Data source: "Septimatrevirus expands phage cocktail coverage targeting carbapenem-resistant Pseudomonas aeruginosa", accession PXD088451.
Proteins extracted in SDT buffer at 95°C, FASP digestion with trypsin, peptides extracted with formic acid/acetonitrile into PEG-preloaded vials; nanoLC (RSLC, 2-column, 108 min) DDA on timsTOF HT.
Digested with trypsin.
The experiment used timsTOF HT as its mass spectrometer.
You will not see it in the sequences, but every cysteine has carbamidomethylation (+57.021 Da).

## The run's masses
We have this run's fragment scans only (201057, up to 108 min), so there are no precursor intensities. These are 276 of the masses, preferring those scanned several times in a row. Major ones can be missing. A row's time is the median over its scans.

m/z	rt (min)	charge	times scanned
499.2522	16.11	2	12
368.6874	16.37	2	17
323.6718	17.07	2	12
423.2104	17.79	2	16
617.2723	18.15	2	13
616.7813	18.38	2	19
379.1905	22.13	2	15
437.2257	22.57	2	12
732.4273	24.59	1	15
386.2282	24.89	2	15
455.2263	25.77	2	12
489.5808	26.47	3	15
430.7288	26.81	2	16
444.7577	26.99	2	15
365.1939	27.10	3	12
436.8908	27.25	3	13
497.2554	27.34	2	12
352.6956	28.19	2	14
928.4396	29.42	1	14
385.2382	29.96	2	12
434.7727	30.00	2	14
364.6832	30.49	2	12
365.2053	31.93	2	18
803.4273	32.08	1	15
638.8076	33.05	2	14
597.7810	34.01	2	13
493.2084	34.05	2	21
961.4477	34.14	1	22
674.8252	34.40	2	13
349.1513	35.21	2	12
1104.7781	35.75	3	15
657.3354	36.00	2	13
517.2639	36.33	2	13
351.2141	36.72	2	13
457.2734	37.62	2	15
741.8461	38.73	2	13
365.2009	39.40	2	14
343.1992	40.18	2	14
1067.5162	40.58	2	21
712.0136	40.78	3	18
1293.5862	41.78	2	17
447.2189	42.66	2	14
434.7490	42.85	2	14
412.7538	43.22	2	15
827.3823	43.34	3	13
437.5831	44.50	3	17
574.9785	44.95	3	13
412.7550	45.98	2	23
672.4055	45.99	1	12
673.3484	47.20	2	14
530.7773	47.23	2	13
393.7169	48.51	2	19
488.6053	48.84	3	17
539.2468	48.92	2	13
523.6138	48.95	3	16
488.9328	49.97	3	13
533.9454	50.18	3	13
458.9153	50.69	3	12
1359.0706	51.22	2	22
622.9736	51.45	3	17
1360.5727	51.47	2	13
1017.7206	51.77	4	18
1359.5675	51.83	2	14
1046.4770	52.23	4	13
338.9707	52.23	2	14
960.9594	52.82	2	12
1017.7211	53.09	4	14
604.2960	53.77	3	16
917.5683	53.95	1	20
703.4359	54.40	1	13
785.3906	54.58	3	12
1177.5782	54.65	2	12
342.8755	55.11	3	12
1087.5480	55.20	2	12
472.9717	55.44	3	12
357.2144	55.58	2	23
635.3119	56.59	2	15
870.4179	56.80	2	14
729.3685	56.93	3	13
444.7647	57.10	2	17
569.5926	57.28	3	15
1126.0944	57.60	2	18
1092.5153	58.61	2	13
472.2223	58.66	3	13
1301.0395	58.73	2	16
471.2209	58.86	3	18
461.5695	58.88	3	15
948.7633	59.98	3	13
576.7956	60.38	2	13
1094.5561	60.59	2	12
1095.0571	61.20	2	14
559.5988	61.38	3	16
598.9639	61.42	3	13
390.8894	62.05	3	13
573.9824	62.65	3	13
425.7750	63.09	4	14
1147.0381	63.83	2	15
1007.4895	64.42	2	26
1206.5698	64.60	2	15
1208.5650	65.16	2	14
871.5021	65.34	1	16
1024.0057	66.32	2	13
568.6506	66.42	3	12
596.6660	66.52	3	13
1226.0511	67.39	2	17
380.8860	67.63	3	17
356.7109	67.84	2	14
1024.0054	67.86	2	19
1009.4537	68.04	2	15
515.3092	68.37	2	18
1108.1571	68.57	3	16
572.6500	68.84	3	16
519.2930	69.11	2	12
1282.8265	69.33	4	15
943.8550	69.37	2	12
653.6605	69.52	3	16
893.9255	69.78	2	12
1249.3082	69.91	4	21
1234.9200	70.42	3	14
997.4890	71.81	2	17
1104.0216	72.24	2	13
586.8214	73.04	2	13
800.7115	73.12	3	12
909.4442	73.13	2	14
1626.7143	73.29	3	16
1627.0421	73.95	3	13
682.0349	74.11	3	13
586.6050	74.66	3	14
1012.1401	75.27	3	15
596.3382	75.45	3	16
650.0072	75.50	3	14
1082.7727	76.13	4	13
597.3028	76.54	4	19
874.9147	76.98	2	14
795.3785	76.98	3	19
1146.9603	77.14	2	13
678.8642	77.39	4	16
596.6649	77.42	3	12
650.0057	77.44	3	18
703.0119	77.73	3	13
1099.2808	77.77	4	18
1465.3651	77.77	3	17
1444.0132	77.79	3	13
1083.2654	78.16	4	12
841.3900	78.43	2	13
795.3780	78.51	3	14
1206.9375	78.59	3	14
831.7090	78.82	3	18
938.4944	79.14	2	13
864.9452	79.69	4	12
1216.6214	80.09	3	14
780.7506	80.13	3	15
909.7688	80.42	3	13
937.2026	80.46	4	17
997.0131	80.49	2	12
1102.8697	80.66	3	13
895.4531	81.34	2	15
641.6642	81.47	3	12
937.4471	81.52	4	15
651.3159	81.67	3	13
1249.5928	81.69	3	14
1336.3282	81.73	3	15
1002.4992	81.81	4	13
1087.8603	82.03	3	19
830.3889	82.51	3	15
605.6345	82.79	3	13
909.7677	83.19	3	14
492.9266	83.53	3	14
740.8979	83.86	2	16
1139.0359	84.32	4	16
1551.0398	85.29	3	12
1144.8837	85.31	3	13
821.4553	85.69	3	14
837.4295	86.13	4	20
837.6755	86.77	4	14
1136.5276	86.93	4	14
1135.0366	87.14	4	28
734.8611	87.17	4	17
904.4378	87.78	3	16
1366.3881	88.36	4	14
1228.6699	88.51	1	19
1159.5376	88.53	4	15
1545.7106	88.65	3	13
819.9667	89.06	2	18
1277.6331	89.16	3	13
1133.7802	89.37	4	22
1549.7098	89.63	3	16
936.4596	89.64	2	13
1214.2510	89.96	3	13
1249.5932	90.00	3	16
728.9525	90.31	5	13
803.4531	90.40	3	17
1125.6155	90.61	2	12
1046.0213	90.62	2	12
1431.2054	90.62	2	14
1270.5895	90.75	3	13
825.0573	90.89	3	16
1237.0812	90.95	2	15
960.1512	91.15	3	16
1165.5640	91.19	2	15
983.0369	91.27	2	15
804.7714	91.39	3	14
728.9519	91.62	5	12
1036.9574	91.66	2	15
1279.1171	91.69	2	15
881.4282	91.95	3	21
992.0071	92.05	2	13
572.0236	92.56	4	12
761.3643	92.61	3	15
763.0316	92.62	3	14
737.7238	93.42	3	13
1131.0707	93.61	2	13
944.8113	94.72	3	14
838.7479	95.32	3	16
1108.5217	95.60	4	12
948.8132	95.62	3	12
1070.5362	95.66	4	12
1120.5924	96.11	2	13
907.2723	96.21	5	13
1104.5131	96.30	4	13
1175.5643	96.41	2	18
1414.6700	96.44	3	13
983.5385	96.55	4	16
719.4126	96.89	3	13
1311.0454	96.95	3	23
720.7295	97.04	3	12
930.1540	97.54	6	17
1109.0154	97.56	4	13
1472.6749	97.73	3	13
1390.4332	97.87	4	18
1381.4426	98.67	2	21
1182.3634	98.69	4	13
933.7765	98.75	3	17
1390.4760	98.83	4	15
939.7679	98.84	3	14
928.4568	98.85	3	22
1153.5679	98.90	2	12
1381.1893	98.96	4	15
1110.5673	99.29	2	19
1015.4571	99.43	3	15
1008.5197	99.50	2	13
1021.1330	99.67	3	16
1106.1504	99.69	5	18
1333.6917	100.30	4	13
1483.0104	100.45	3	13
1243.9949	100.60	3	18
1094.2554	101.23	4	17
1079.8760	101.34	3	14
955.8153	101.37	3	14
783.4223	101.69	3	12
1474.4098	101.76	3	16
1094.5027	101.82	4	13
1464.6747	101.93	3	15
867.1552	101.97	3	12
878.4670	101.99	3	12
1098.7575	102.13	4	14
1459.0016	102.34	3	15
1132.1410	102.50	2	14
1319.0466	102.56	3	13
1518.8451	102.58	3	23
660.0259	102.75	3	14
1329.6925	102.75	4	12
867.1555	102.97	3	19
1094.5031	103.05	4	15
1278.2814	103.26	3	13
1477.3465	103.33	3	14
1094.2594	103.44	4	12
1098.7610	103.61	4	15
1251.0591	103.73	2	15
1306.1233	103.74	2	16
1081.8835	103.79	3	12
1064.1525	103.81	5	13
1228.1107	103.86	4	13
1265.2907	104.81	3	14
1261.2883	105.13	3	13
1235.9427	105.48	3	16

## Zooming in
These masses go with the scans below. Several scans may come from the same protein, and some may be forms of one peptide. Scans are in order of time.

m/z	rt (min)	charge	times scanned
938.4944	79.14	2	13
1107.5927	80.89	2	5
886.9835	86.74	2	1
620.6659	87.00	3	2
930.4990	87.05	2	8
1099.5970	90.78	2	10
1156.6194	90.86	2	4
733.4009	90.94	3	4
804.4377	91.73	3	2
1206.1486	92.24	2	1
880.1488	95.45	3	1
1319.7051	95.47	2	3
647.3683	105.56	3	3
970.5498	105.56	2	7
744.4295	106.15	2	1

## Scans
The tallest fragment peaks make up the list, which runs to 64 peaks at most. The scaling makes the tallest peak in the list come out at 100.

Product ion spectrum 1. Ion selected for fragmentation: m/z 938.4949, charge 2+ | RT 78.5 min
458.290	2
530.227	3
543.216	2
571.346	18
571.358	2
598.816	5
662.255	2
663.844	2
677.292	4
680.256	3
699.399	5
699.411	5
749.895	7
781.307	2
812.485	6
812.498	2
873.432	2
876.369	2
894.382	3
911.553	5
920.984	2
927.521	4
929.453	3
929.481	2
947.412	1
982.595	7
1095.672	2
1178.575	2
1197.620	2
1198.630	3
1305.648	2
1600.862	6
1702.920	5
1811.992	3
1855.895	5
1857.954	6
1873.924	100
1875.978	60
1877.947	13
Rank 1: SSTGEAM[Oxidation]TLAVLQPVLDK (confidence 0.90)
Marked peaks: 571.346: y5; 662.255: b7-H2O; 680.256: b7; 699.399: y6; 781.307: b8; 812.485: y7; 876.369: b9-H2O; 894.382: b9; 911.553: y8; 929.481: parent-H2O++; 947.412: b10-H2O; 982.595: y9; 1095.672: y10; 1305.648: b13; 1600.862: y15; 1875.978: parent

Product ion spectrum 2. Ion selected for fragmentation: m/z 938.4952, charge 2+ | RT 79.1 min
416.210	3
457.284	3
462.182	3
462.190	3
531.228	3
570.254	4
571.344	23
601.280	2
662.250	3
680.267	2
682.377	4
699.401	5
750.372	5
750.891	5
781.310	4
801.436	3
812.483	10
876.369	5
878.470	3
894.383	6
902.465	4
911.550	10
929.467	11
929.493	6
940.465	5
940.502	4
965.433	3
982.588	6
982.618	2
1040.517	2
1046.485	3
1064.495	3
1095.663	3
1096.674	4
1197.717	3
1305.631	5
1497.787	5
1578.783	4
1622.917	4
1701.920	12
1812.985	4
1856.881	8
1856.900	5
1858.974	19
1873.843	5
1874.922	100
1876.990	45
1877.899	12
Same precursor as scan 1. Shared peaks include scan 1's b9, b13, y5, y6, y7, y8, y9 and y10.
Rank 1: SSTGEAM[Oxidation]TLAVLQPVLDK (confidence 0.99)
Marked peaks: 462.182: b5; 571.344: y5; 662.250: b7-H2O; 680.267: b7; 682.377: y6-NH3; 699.401: y6; 781.310: b8; 812.483: y7; 876.369: b9-H2O; 894.383: b9; 911.550: y8; 929.493: parent-H2O++; 965.433: b10; 982.588: y9; 1046.485: b11-H2O; 1064.495: b11; 1095.663: y10; 1305.631: b13; 1701.920: y16

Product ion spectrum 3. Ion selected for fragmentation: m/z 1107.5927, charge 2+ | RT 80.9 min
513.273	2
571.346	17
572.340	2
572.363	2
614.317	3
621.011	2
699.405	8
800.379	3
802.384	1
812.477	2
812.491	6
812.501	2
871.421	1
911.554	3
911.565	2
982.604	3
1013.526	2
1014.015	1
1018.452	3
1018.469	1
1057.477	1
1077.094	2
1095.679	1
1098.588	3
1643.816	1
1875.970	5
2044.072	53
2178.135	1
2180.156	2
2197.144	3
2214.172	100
Against scan 2, this peptide measures about 338.19 Da heavier. Shared peaks include that scan's y5, y6, y7, y8, y9 and y10. Shifted by that mass: that scan's b5 to 800.379 (b9 here), b7 to 1018.452 (b11 here), b13 to 1643.816 (b17 here).
Rank 1: AVPASSTGEAM[Oxidation]TLAVLQPVLDK (confidence 0.99)
Marked peaks: 513.273: b6; 571.346: y5; 614.317: b7; 699.405: y6; 800.379: b9; 812.491: y7; 871.421: b10; 911.554: y8; 982.604: y9; 1013.526: y20-H2O++; 1014.015: y20-NH3++; 1018.452: b11; 1095.679: y10; 1098.588: parent-H2O++; 1643.816: b17; 1875.970: y18; 2044.072: y20; 2214.172: parent

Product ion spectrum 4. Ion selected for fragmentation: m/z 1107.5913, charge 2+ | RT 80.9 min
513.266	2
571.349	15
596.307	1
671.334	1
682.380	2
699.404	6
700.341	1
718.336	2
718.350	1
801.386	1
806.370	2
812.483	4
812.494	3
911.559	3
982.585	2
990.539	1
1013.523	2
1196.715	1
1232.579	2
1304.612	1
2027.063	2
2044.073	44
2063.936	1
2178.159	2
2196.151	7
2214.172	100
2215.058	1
Same precursor as scan 3 and at about the same time. Recurring here: that scan's b6, y5, y6, y7, y8, y9 and y20.
Rank 1: AVPASSTGEAM[Oxidation]TLAVLQPVLDK (confidence 0.90)
Marked peaks: 513.266: b6; 571.349: y5; 596.307: b7-H2O; 671.334: b8; 682.380: y6-NH3; 699.404: y6; 812.483: y7; 911.559: y8; 982.585: y9; 1013.523: y20-H2O++; 1196.715: y11; 1232.579: b13; 2027.063: y20-NH3; 2044.073: y20; 2214.172: parent

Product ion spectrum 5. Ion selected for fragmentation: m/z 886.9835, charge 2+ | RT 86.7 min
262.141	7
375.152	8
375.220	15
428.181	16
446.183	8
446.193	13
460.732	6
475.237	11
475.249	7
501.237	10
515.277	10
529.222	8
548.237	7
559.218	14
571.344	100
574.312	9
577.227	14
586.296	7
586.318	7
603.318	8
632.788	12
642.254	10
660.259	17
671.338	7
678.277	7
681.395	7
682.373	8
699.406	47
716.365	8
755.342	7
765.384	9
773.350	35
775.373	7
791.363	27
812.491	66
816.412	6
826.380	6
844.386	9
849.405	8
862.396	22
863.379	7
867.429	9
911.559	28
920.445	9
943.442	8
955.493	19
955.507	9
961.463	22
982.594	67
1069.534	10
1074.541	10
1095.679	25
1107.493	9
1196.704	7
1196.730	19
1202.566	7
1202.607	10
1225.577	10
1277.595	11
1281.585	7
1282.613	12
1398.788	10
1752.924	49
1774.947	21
Compared with scan 1, this peptide measures about 103.02 Da lighter. The peaks in common include scan 1's y5, y6, y7, y8, y9 and y10. Shifted by that mass: scan 1's b7 to 577.227 (b6 here), b8 to 678.277 (b7 here), b9 to 791.363 (b8 here), b13 to 1202.607 (b12 here).
Rank 1: STGEAMTLAVLQPVLDK (confidence 0.99)
Marked peaks: 262.141: y2; 375.152: b4; 375.220: y3; 428.181: b5-H2O; 446.183: b5; 559.218: b6-H2O; 571.344: y5; 577.227: b6; 660.259: b7-H2O; 678.277: b7; 681.395: y6-H2O; 682.373: y6-NH3; 699.406: y6; 773.350: b8-H2O; 791.363: b8; 812.491: y7; 844.386: b9-H2O; 862.396: b9; 911.559: y8; 943.442: b10-H2O; 961.463: b10; 982.594: y9; 1074.541: b11; 1095.679: y10; 1196.730: y11; 1202.607: b12; 1282.613: b13-NH3; 1398.788: y13

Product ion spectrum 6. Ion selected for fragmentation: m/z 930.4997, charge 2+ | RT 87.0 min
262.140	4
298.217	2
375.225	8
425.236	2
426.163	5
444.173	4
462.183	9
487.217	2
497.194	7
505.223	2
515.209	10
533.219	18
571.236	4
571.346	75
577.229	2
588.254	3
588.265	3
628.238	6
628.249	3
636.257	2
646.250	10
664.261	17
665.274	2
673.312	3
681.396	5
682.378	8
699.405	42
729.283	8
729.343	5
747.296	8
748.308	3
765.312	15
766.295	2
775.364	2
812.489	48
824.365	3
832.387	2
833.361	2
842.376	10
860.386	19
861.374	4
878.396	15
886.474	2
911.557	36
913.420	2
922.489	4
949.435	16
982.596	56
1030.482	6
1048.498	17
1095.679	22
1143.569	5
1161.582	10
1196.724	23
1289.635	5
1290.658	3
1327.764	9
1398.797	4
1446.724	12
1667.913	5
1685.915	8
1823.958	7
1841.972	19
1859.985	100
Compared with scan 1, the neutral mass is about 15.99 Da lighter. Shared peaks include that scan's y5, y6, y7, y8, y9 and y10. Shifted by that mass: that scan's b7 to 664.261, b8 to 765.312, b9 to 878.396, b13 to 1289.635.
Rank 1: SSTGEAMTLAVLQPVLDK (confidence 0.99)
Marked peaks: 262.140: y2; 375.225: y3; 425.236: internal-PVLD; 444.173: b5-H2O; 462.183: b5; 505.223: a6; 515.209: b6-H2O; 533.219: b6; 571.346: y5; 646.250: b7-H2O; 664.261: b7; 681.396: y6-H2O; 682.378: y6-NH3; 699.405: y6; 747.296: b8-H2O; 765.312: b8; 812.489: y7; 860.386: b9-H2O; 878.396: b9; 911.557: y8; 949.435: b10; 982.596: y9; 1030.482: b11-H2O; 1048.498: b11; 1095.679: y10; 1143.569: b12-H2O; 1161.582: b12; 1196.724: y11; 1289.635: b13; 1327.764: y12; 1398.797: y13; 1667.913: y16-H2O; 1685.915: y16; 1859.985: parent

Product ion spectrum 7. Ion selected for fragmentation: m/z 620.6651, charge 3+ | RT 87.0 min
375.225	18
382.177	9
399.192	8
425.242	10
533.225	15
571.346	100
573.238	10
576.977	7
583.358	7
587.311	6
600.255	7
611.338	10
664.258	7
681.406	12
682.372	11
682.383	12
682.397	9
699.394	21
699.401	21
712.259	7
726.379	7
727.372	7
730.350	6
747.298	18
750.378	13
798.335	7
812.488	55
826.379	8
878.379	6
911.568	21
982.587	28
Same neutral mass as scan 6, in a different charge state and at about the same time. Recurring here: scan 6's b7, b9, y3, y5, y6, y7, y8 and y9.
Rank 1: SSTGEAMTLAVLQPVLDK (confidence 0.90)
Marked peaks: 375.225: y3; 425.242: internal-PVLD; 533.225: b6; 571.346: y5; 664.258: b7; 681.406: y6-H2O; 682.372: y6-NH3; 699.401: y6; 747.298: b8-H2O; 812.488: y7; 878.379: b9; 911.568: y8; 982.587: y9

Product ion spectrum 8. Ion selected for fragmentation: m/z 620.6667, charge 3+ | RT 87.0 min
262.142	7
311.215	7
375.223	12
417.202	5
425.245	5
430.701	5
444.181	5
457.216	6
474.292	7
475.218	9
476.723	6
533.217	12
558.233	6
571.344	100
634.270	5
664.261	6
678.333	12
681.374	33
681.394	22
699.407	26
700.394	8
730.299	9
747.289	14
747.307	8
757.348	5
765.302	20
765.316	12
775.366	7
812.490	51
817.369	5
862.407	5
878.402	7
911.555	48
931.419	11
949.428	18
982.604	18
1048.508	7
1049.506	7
The same precursor as scan 7 and at about the same time. The peaks in common include scan 7's b6, b7, y3, y5, y6, y7, y8 and y9.
Rank 1: SSTGEAMTLAVLQPVLDK (confidence 0.99)
Marked peaks: 262.142: y2; 375.223: y3; 474.292: y4; 533.217: b6; 571.344: y5; 664.261: b7; 681.394: y6-H2O; 699.407: y6; 747.289: b8-H2O; 765.302: b8; 812.490: y7; 878.402: b9; 911.555: y8; 931.419: b10-H2O; 949.428: b10; 982.604: y9; 1048.508: b11; 1049.506: b11 iso1

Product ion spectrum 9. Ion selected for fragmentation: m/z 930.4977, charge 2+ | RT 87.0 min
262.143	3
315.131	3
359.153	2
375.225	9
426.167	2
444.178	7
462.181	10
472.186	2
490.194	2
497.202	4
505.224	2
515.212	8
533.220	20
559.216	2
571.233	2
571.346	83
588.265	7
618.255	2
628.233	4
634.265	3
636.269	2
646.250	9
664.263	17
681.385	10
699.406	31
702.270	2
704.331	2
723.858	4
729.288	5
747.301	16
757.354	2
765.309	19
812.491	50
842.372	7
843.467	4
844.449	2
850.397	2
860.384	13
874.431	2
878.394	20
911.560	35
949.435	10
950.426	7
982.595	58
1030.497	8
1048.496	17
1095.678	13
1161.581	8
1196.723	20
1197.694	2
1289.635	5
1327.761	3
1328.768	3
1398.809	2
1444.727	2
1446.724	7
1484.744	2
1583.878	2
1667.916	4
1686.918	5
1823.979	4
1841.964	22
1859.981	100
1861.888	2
The same neutral mass as scan 8, at another charge and at about the same time. Recurring here: scan 8's b11, y2, y3, y5, y6, y7, y8 and y9.
Rank 1: SSTGEAMTLAVLQPVLDK (confidence 0.99)
Marked peaks: 262.143: y2; 315.131: b4-H2O; 375.225: y3; 444.178: b5-H2O; 462.181: b5; 505.224: a6; 515.212: b6-H2O; 533.220: b6; 571.346: y5; 636.269: a7; 646.250: b7-H2O; 664.263: b7; 681.385: y6-H2O; 699.406: y6; 747.301: b8-H2O; 765.309: b8; 812.491: y7; 843.467: y16++; 850.397: a9; 860.384: b9-H2O; 878.394: b9; 911.560: y8; 949.435: b10; 982.595: y9; 1030.497: b11-H2O; 1048.496: b11; 1095.678: y10; 1161.581: b12; 1196.723: y11; 1289.635: b13; 1327.761: y12; 1328.768: y12 iso1; 1398.809: y13; 1667.916: y16-H2O; 1859.981: parent

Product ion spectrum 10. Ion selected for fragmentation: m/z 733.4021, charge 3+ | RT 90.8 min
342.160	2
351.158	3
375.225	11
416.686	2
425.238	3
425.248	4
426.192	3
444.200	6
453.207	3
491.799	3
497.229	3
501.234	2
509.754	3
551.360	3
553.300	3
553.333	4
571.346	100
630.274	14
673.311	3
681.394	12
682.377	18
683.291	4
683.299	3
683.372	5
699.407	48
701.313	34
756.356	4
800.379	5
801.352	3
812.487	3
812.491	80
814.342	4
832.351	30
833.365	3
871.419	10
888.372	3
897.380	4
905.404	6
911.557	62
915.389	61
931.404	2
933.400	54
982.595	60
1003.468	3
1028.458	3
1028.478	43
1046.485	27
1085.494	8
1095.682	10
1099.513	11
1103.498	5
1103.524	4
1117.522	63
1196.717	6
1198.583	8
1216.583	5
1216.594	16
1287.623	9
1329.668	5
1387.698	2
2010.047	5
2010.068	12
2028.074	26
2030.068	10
Compared with scan 4, the neutral mass is about 15.98 Da lighter. Recurring here: scan 4's y5, y6, y7, y8, y9 and y11. Moved by the same mass: that scan's b13 to 1216.583, y20 to 2028.074.
Rank 1: AVPASSTGEAMTLAVLQPVLDK (confidence 0.99)
Marked peaks: 375.225: y3; 425.238: internal-PVLD; 491.799: y9++; 501.234: internal-PASSTG; 553.333: y5-H2O; 571.346: y5; 681.394: y6-H2O; 682.377: y6-NH3; 699.407: y6; 800.379: b9; 812.487: y7; 871.419: b10; 911.557: y8; 982.595: y9; 1085.494: b12-H2O; 1095.682: y10; 1103.498: b12; 1196.717: y11; 1198.583: b13-H2O; 1216.583: b13; 1287.623: b14; 2010.068: y20-H2O; 2028.074: y20

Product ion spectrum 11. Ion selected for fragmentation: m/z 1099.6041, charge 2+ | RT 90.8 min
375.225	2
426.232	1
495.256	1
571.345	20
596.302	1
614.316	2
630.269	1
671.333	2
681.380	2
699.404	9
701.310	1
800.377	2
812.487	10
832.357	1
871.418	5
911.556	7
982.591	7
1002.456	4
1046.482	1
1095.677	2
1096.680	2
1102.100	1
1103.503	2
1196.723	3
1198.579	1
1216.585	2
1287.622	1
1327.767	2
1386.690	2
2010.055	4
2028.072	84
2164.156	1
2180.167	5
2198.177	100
Same neutral mass as scan 10, in a different charge state and at about the same time. Recurring here: scan 10's y5, y6, y7, y8, y9, y10, y11 and y20.
Rank 1: AVPASSTGEAMTLAVLQPVLDK (confidence 0.90)
Marked peaks: 375.225: y3; 426.232: b5; 495.256: b6-H2O; 571.345: y5; 596.302: b7-H2O; 614.316: b7; 671.333: b8; 699.404: y6; 800.377: b9; 812.487: y7; 871.418: b10; 911.556: y8; 982.591: y9; 1002.456: b11; 1095.677: y10; 1096.680: y10 iso1; 1103.503: b12; 1196.723: y11; 1198.579: b13-H2O; 1216.585: b13; 1287.622: b14; 1327.767: y12; 1386.690: b15; 2010.055: y20-H2O; 2028.072: y20; 2198.177: parent

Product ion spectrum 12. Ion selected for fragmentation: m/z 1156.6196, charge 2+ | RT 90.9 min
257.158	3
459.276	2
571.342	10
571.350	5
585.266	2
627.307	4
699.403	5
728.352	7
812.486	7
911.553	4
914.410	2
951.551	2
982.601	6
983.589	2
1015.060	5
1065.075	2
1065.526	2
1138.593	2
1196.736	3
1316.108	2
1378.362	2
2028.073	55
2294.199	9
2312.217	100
Relative to scan 11, this peptide measures about 114.03 Da heavier. The peaks in common include scan 11's y5, y6, y7, y8, y9, y11 and y20. Shifted by that mass: that scan's b7 to 728.352 (b8 here), b9 to 914.410 (b10 here).
Rank 1: NAVPASSTGEAMTLAVLQPVLDK (confidence 0.90)
Marked peaks: 257.158: a3; 571.342: y5; 627.307: b7; 699.403: y6; 728.352: b8; 812.486: y7; 911.553: y8; 914.410: b10; 982.601: y9; 1196.736: y11; 2028.073: y20; 2312.217: parent

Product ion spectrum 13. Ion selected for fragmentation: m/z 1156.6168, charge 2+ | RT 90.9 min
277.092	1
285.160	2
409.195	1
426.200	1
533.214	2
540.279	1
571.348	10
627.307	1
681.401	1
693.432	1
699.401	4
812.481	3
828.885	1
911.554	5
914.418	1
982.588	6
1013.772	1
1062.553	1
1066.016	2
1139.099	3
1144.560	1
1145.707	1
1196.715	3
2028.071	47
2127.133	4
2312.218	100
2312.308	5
The same precursor as scan 12 and at about the same time. The peaks in common include scan 12's b10, y5, y6, y7, y8, y9, y11 and y20.
Rank 1: NAVPASSTGEAMTLAVLQPVLDK (confidence 0.99)
Marked peaks: 285.160: b3; 540.279: b6; 571.348: y5; 627.307: b7; 681.401: y6-H2O; 699.401: y6; 812.481: y7; 911.554: y8; 914.418: b10; 982.588: y9; 1196.715: y11; 2028.071: y20; 2127.133: y21; 2312.218: parent

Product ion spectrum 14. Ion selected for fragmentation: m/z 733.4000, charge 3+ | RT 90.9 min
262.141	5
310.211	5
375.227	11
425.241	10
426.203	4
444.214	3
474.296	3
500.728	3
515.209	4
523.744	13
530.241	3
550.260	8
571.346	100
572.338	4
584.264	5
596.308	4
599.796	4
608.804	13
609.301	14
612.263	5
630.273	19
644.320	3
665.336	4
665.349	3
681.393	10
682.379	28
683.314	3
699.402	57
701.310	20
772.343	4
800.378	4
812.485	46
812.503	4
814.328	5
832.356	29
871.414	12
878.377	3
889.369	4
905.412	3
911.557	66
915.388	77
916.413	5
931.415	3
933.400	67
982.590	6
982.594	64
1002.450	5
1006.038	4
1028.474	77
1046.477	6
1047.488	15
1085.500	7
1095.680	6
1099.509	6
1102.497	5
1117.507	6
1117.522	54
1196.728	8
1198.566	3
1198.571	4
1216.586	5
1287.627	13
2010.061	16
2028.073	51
Same precursor as scan 10 and at about the same time. Shared peaks include scan 10's y5, y6, y7, y8, y9, y10, y11 and y20.
Rank 1: AVPASSTGEAMTLAVLQPVLDK (confidence 0.99)
Marked peaks: 262.141: y2; 310.211: internal-PVL; 375.227: y3; 425.241: internal-PVLD; 474.296: y4; 571.346: y5; 596.308: b7-H2O; 681.393: y6-H2O; 682.379: y6-NH3; 699.402: y6; 800.378: b9; 812.485: y7; 871.414: b10; 911.557: y8; 982.594: y9; 1002.450: b11; 1006.038: y20-NH3++; 1085.500: b12-H2O; 1095.680: y10; 1196.728: y11; 1198.571: b13-H2O; 1216.586: b13; 1287.627: b14; 2010.061: y20-H2O; 2028.073: y20

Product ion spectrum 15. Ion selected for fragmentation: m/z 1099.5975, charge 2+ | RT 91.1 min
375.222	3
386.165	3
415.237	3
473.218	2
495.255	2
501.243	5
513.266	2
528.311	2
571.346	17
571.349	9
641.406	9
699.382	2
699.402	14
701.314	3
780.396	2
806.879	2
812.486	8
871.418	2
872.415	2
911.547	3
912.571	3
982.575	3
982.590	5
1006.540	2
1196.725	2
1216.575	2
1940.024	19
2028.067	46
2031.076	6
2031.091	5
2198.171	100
The same neutral mass as scan 14, in a different charge state and at about the same time. The peaks in common include scan 14's y3, y5, y6, y7, y8, y9, y11 and y20.
Rank 1: AVPASSTGEAMTLAVLQPVLDK (confidence 0.90)
Marked peaks: 375.222: y3; 495.255: b6-H2O; 513.266: b6; 571.346: y5; 699.402: y6; 812.486: y7; 871.418: b10; 872.415: b10 iso1; 911.547: y8; 982.590: y9; 1196.725: y11; 1216.575: b13; 2028.067: y20; 2198.171: parent

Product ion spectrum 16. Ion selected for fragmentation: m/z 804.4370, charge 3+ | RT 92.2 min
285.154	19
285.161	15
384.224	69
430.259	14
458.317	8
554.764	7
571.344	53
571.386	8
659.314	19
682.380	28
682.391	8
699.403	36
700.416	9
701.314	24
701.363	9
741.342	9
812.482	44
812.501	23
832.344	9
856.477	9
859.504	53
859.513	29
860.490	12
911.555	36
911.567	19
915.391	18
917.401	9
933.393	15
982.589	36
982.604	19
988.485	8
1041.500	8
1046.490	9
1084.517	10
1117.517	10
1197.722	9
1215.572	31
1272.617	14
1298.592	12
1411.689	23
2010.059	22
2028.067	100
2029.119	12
Compared with scan 12, this peptide measures about 99.06 Da heavier. The peaks in common include scan 12's y5, y6, y7, y8, y9 and y20.
Rank 1: VNAVPASSTGEAMTLAVLQPVLDK (confidence 0.90)
Marked peaks: 285.154: b3; 384.224: b4; 571.344: y5; 682.380: y6-NH3; 699.403: y6; 812.482: y7; 911.555: y8; 982.589: y9; 1084.517: b12; 1215.572: b13; 1298.592: b14-H2O; 1411.689: b15-H2O; 2010.059: y20-H2O; 2028.067: y20

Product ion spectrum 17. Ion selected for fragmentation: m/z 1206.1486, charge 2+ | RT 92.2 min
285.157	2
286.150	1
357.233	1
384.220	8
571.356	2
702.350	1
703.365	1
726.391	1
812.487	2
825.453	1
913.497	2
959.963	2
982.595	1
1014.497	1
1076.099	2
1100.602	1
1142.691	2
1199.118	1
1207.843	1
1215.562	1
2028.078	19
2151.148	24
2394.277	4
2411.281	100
Same neutral mass as scan 16, at another charge and at about the same time. Recurring here: scan 16's b3, b4, b13, y5, y7, y9 and y20.
Rank 1: VNAVPASSTGEAMTLAVLQPVLDK (confidence 0.90)
Marked peaks: 285.157: b3; 384.220: b4; 571.356: y5; 726.391: b8; 812.487: y7; 982.595: y9; 1215.562: b13; 2028.078: y20; 2411.281: parent

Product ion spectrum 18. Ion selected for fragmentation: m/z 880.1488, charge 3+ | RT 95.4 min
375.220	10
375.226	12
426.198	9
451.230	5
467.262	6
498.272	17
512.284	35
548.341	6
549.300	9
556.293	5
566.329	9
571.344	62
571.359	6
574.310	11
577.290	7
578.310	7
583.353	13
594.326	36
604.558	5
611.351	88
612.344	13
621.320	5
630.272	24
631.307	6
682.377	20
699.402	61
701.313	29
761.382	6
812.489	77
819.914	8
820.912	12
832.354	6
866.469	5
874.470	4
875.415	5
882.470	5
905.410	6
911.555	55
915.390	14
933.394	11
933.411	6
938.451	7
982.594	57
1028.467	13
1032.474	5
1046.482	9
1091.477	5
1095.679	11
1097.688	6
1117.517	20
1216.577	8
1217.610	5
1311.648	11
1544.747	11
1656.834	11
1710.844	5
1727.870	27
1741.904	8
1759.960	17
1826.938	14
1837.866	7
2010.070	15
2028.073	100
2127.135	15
Against scan 16, the neutral mass is about 227.14 Da heavier. Recurring here: that scan's y5, y6, y7, y8, y9 and y20. Shifted by that mass: scan 16's b3 to 512.284 (b5 here), b4 to 611.351 (b6 here), b12 to 1311.648 (b14 here).
Rank 1: LNVNAVPASSTGEAMTLAVLQPVLDK (confidence 0.90)
Marked peaks: 375.226: y3; 512.284: b5; 548.341: y10++; 571.344: y5; 583.353: a6; 594.326: b6-NH3; 611.351: b6; 682.377: y6-NH3; 699.402: y6; 812.489: y7; 866.469: b9; 874.470: parent-NH3+++; 911.555: y8; 982.594: y9; 1095.679: y10; 1311.648: b14; 1656.834: b17; 1710.844: b18-NH3; 1727.870: b18; 1826.938: b19; 2010.070: y20-H2O; 2028.073: y20; 2127.135: y21

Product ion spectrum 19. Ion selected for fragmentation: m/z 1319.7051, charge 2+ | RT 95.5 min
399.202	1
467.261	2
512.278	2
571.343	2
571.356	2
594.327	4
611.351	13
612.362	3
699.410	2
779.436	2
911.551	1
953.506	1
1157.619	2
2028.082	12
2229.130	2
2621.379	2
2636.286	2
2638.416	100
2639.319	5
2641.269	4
Same neutral mass as scan 18, at another charge and at about the same time. Recurring here: scan 18's b5, b6, y5, y6, y8 and y20.
Rank 1: LNVNAVPASSTGEAMTLAVLQPVLDK (confidence 0.90)
Marked peaks: 512.278: b5; 571.343: y5; 594.327: b6-NH3; 611.351: b6; 699.410: y6; 779.436: b8; 911.551: y8; 953.506: b10; 2028.082: y20; 2638.416: parent

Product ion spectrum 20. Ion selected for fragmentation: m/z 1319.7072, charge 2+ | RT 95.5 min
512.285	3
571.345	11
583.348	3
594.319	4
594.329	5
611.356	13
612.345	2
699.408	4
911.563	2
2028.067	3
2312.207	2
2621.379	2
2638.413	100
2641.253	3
The same precursor as scan 19 and at about the same time. The peaks in common include that scan's b5, b6, y5, y6, y8 and y20.
Rank 1: LNVNAVPASSTGEAMTLAVLQPVLDK (confidence 0.60); something unlisted (confidence 0.40)
Marked peaks: 512.285: b5; 571.345: y5; 594.329: b6-NH3; 611.356: b6; 699.408: y6; 911.563: y8; 2028.067: y20; 2312.207: y23; 2638.413: parent

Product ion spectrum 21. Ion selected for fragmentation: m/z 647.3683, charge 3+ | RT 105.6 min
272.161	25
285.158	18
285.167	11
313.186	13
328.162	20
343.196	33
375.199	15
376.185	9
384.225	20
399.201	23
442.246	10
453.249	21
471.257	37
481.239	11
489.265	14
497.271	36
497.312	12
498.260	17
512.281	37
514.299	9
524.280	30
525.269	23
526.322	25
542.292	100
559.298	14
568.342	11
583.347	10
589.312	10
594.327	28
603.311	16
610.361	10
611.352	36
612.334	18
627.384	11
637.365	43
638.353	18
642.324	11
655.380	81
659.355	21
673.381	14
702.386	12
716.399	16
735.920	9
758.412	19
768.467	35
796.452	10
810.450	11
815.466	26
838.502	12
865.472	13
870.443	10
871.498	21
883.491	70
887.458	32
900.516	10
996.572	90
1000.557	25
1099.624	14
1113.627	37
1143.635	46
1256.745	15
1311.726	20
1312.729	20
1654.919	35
Rank 1: SAIAQALLDLFLNVNAVPA (confidence 0.99)
Marked peaks: 272.161: b3; 285.158: internal-VNA; 313.186: internal-IAQ; 328.162: internal-NVN; 343.196: b4; 376.185: internal-DLF; 384.225: internal-AIAQ; 399.201: internal-NVNA; 453.249: b5-H2O; 471.257: b5; 514.299: a6; 524.280: b6-H2O; 525.269: b6-NH3; 542.292: b6; 627.384: a7; 637.365: b7-H2O; 638.353: b7-NH3; 655.380: b7; 768.467: b8; 865.472: b9-H2O; 883.491: b9; 996.572: b10; 1143.635: b11; 1256.745: b12; 1654.919: b16

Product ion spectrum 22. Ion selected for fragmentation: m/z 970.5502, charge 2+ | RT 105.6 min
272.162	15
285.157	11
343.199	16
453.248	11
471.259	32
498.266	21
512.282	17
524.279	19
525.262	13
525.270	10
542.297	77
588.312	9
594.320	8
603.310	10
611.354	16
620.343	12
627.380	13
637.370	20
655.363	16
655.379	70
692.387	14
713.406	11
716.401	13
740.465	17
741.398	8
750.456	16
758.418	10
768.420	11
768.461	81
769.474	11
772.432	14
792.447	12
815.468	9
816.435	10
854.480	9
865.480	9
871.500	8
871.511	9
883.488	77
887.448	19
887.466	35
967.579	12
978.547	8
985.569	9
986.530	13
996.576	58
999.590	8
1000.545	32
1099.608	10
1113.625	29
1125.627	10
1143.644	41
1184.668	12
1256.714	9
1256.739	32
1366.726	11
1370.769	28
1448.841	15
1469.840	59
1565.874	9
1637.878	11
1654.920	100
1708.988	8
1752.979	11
The same neutral mass as scan 21, in a different charge state and at about the same time. The peaks in common include that scan's b5, b6, b7, b8, b9, b10, b11 and b16.
Rank 1: SAIAQALLDLFLNVNAVPA (confidence 0.99)
Marked peaks: 272.162: b3; 285.157: internal-VNA; 343.199: b4; 453.248: b5-H2O; 471.259: b5; 524.279: b6-H2O; 525.270: b6-NH3; 542.297: b6; 627.380: a7; 637.370: b7-H2O; 655.379: b7; 740.465: a8; 750.456: b8-H2O; 768.461: b8; 865.480: b9-H2O; 883.488: b9; 996.576: b10; 1125.627: b11-H2O; 1143.644: b11; 1256.714: b12; 1370.769: b13; 1469.840: b14; 1565.874: b15-H2O; 1637.878: b16-NH3; 1654.920: b16

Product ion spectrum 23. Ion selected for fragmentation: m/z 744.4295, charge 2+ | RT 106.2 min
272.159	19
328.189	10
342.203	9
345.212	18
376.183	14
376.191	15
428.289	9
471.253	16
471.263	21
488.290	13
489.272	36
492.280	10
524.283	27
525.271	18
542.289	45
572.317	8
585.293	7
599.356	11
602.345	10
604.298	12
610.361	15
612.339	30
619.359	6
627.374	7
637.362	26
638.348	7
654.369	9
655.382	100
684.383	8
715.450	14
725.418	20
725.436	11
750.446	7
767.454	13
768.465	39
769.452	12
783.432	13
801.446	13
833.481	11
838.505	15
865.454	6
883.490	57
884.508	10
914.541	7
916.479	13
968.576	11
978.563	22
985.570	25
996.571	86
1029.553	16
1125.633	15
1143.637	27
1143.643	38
Compared with scan 21, the neutral mass is about 452.24 Da lighter. The peaks in common include that scan's b3, b5, b6, b7, b8, b9, b10 and b11.
Rank 1: SAIAQALLDLFLNV (confidence 0.99)
Marked peaks: 272.159: b3; 328.189: y3-NH3; 342.203: internal-LLD; 345.212: y3; 471.253: b5; 489.272: internal-LDLF; 492.280: y4; 524.283: b6-H2O; 525.271: b6-NH3; 542.289: b6; 637.362: b7-H2O; 638.348: b7-NH3; 655.382: b7; 750.446: b8-H2O; 768.465: b8; 833.481: y7; 883.490: b9; 968.576: a10; 978.563: b10-H2O; 996.571: b10; 1125.633: b11-H2O; 1143.643: b11

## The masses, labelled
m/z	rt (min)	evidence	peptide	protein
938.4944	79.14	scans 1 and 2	SSTGEAM[Oxidation]TLAVLQPVLDK	Uncharacterized protein (A0A6M4B9K2)
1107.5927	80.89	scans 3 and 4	AVPASSTGEAM[Oxidation]TLAVLQPVLDK	Uncharacterized protein (A0A6M4B9K2)
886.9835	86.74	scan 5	STGEAMTLAVLQPVLDK	Uncharacterized protein (A0A6M4B9K2)
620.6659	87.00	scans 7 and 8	SSTGEAMTLAVLQPVLDK	Uncharacterized protein (A0A6M4B9K2)
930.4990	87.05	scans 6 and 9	SSTGEAMTLAVLQPVLDK	Uncharacterized protein (A0A6M4B9K2)
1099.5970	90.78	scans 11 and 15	AVPASSTGEAMTLAVLQPVLDK	Uncharacterized protein (A0A6M4B9K2)
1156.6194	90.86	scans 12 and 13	NAVPASSTGEAMTLAVLQPVLDK	Uncharacterized protein (A0A6M4B9K2)
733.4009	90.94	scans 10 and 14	AVPASSTGEAMTLAVLQPVLDK	Uncharacterized protein (A0A6M4B9K2)
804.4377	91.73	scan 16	VNAVPASSTGEAMTLAVLQPVLDK	Uncharacterized protein (A0A6M4B9K2)
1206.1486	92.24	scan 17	VNAVPASSTGEAMTLAVLQPVLDK	Uncharacterized protein (A0A6M4B9K2)
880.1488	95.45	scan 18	LNVNAVPASSTGEAMTLAVLQPVLDK	Uncharacterized protein (A0A6M4B9K2)
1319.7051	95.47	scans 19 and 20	LNVNAVPASSTGEAMTLAVLQPVLDK	Uncharacterized protein (A0A6M4B9K2)
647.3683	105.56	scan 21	SAIAQALLDLFLNVNAVPA	Uncharacterized protein (A0A6M4B9K2)
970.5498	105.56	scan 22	SAIAQALLDLFLNVNAVPA	Uncharacterized protein (A0A6M4B9K2)
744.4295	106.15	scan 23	SAIAQALLDLFLNV	Uncharacterized protein (A0A6M4B9K2)

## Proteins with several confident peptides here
- Scans 1, 2, 3, 4, 5, 6, 7, 8, 9, 10, 11, 12, 13, 14, 15, 16, 17, 18, 19, 21, 22 and 23: 8 peptides of Uncharacterized protein (A0A6M4B9K2, Pseudomonas phage Epa15). These scans cover residues 357-393 of its 475 residues. Scan 20 may belong here too.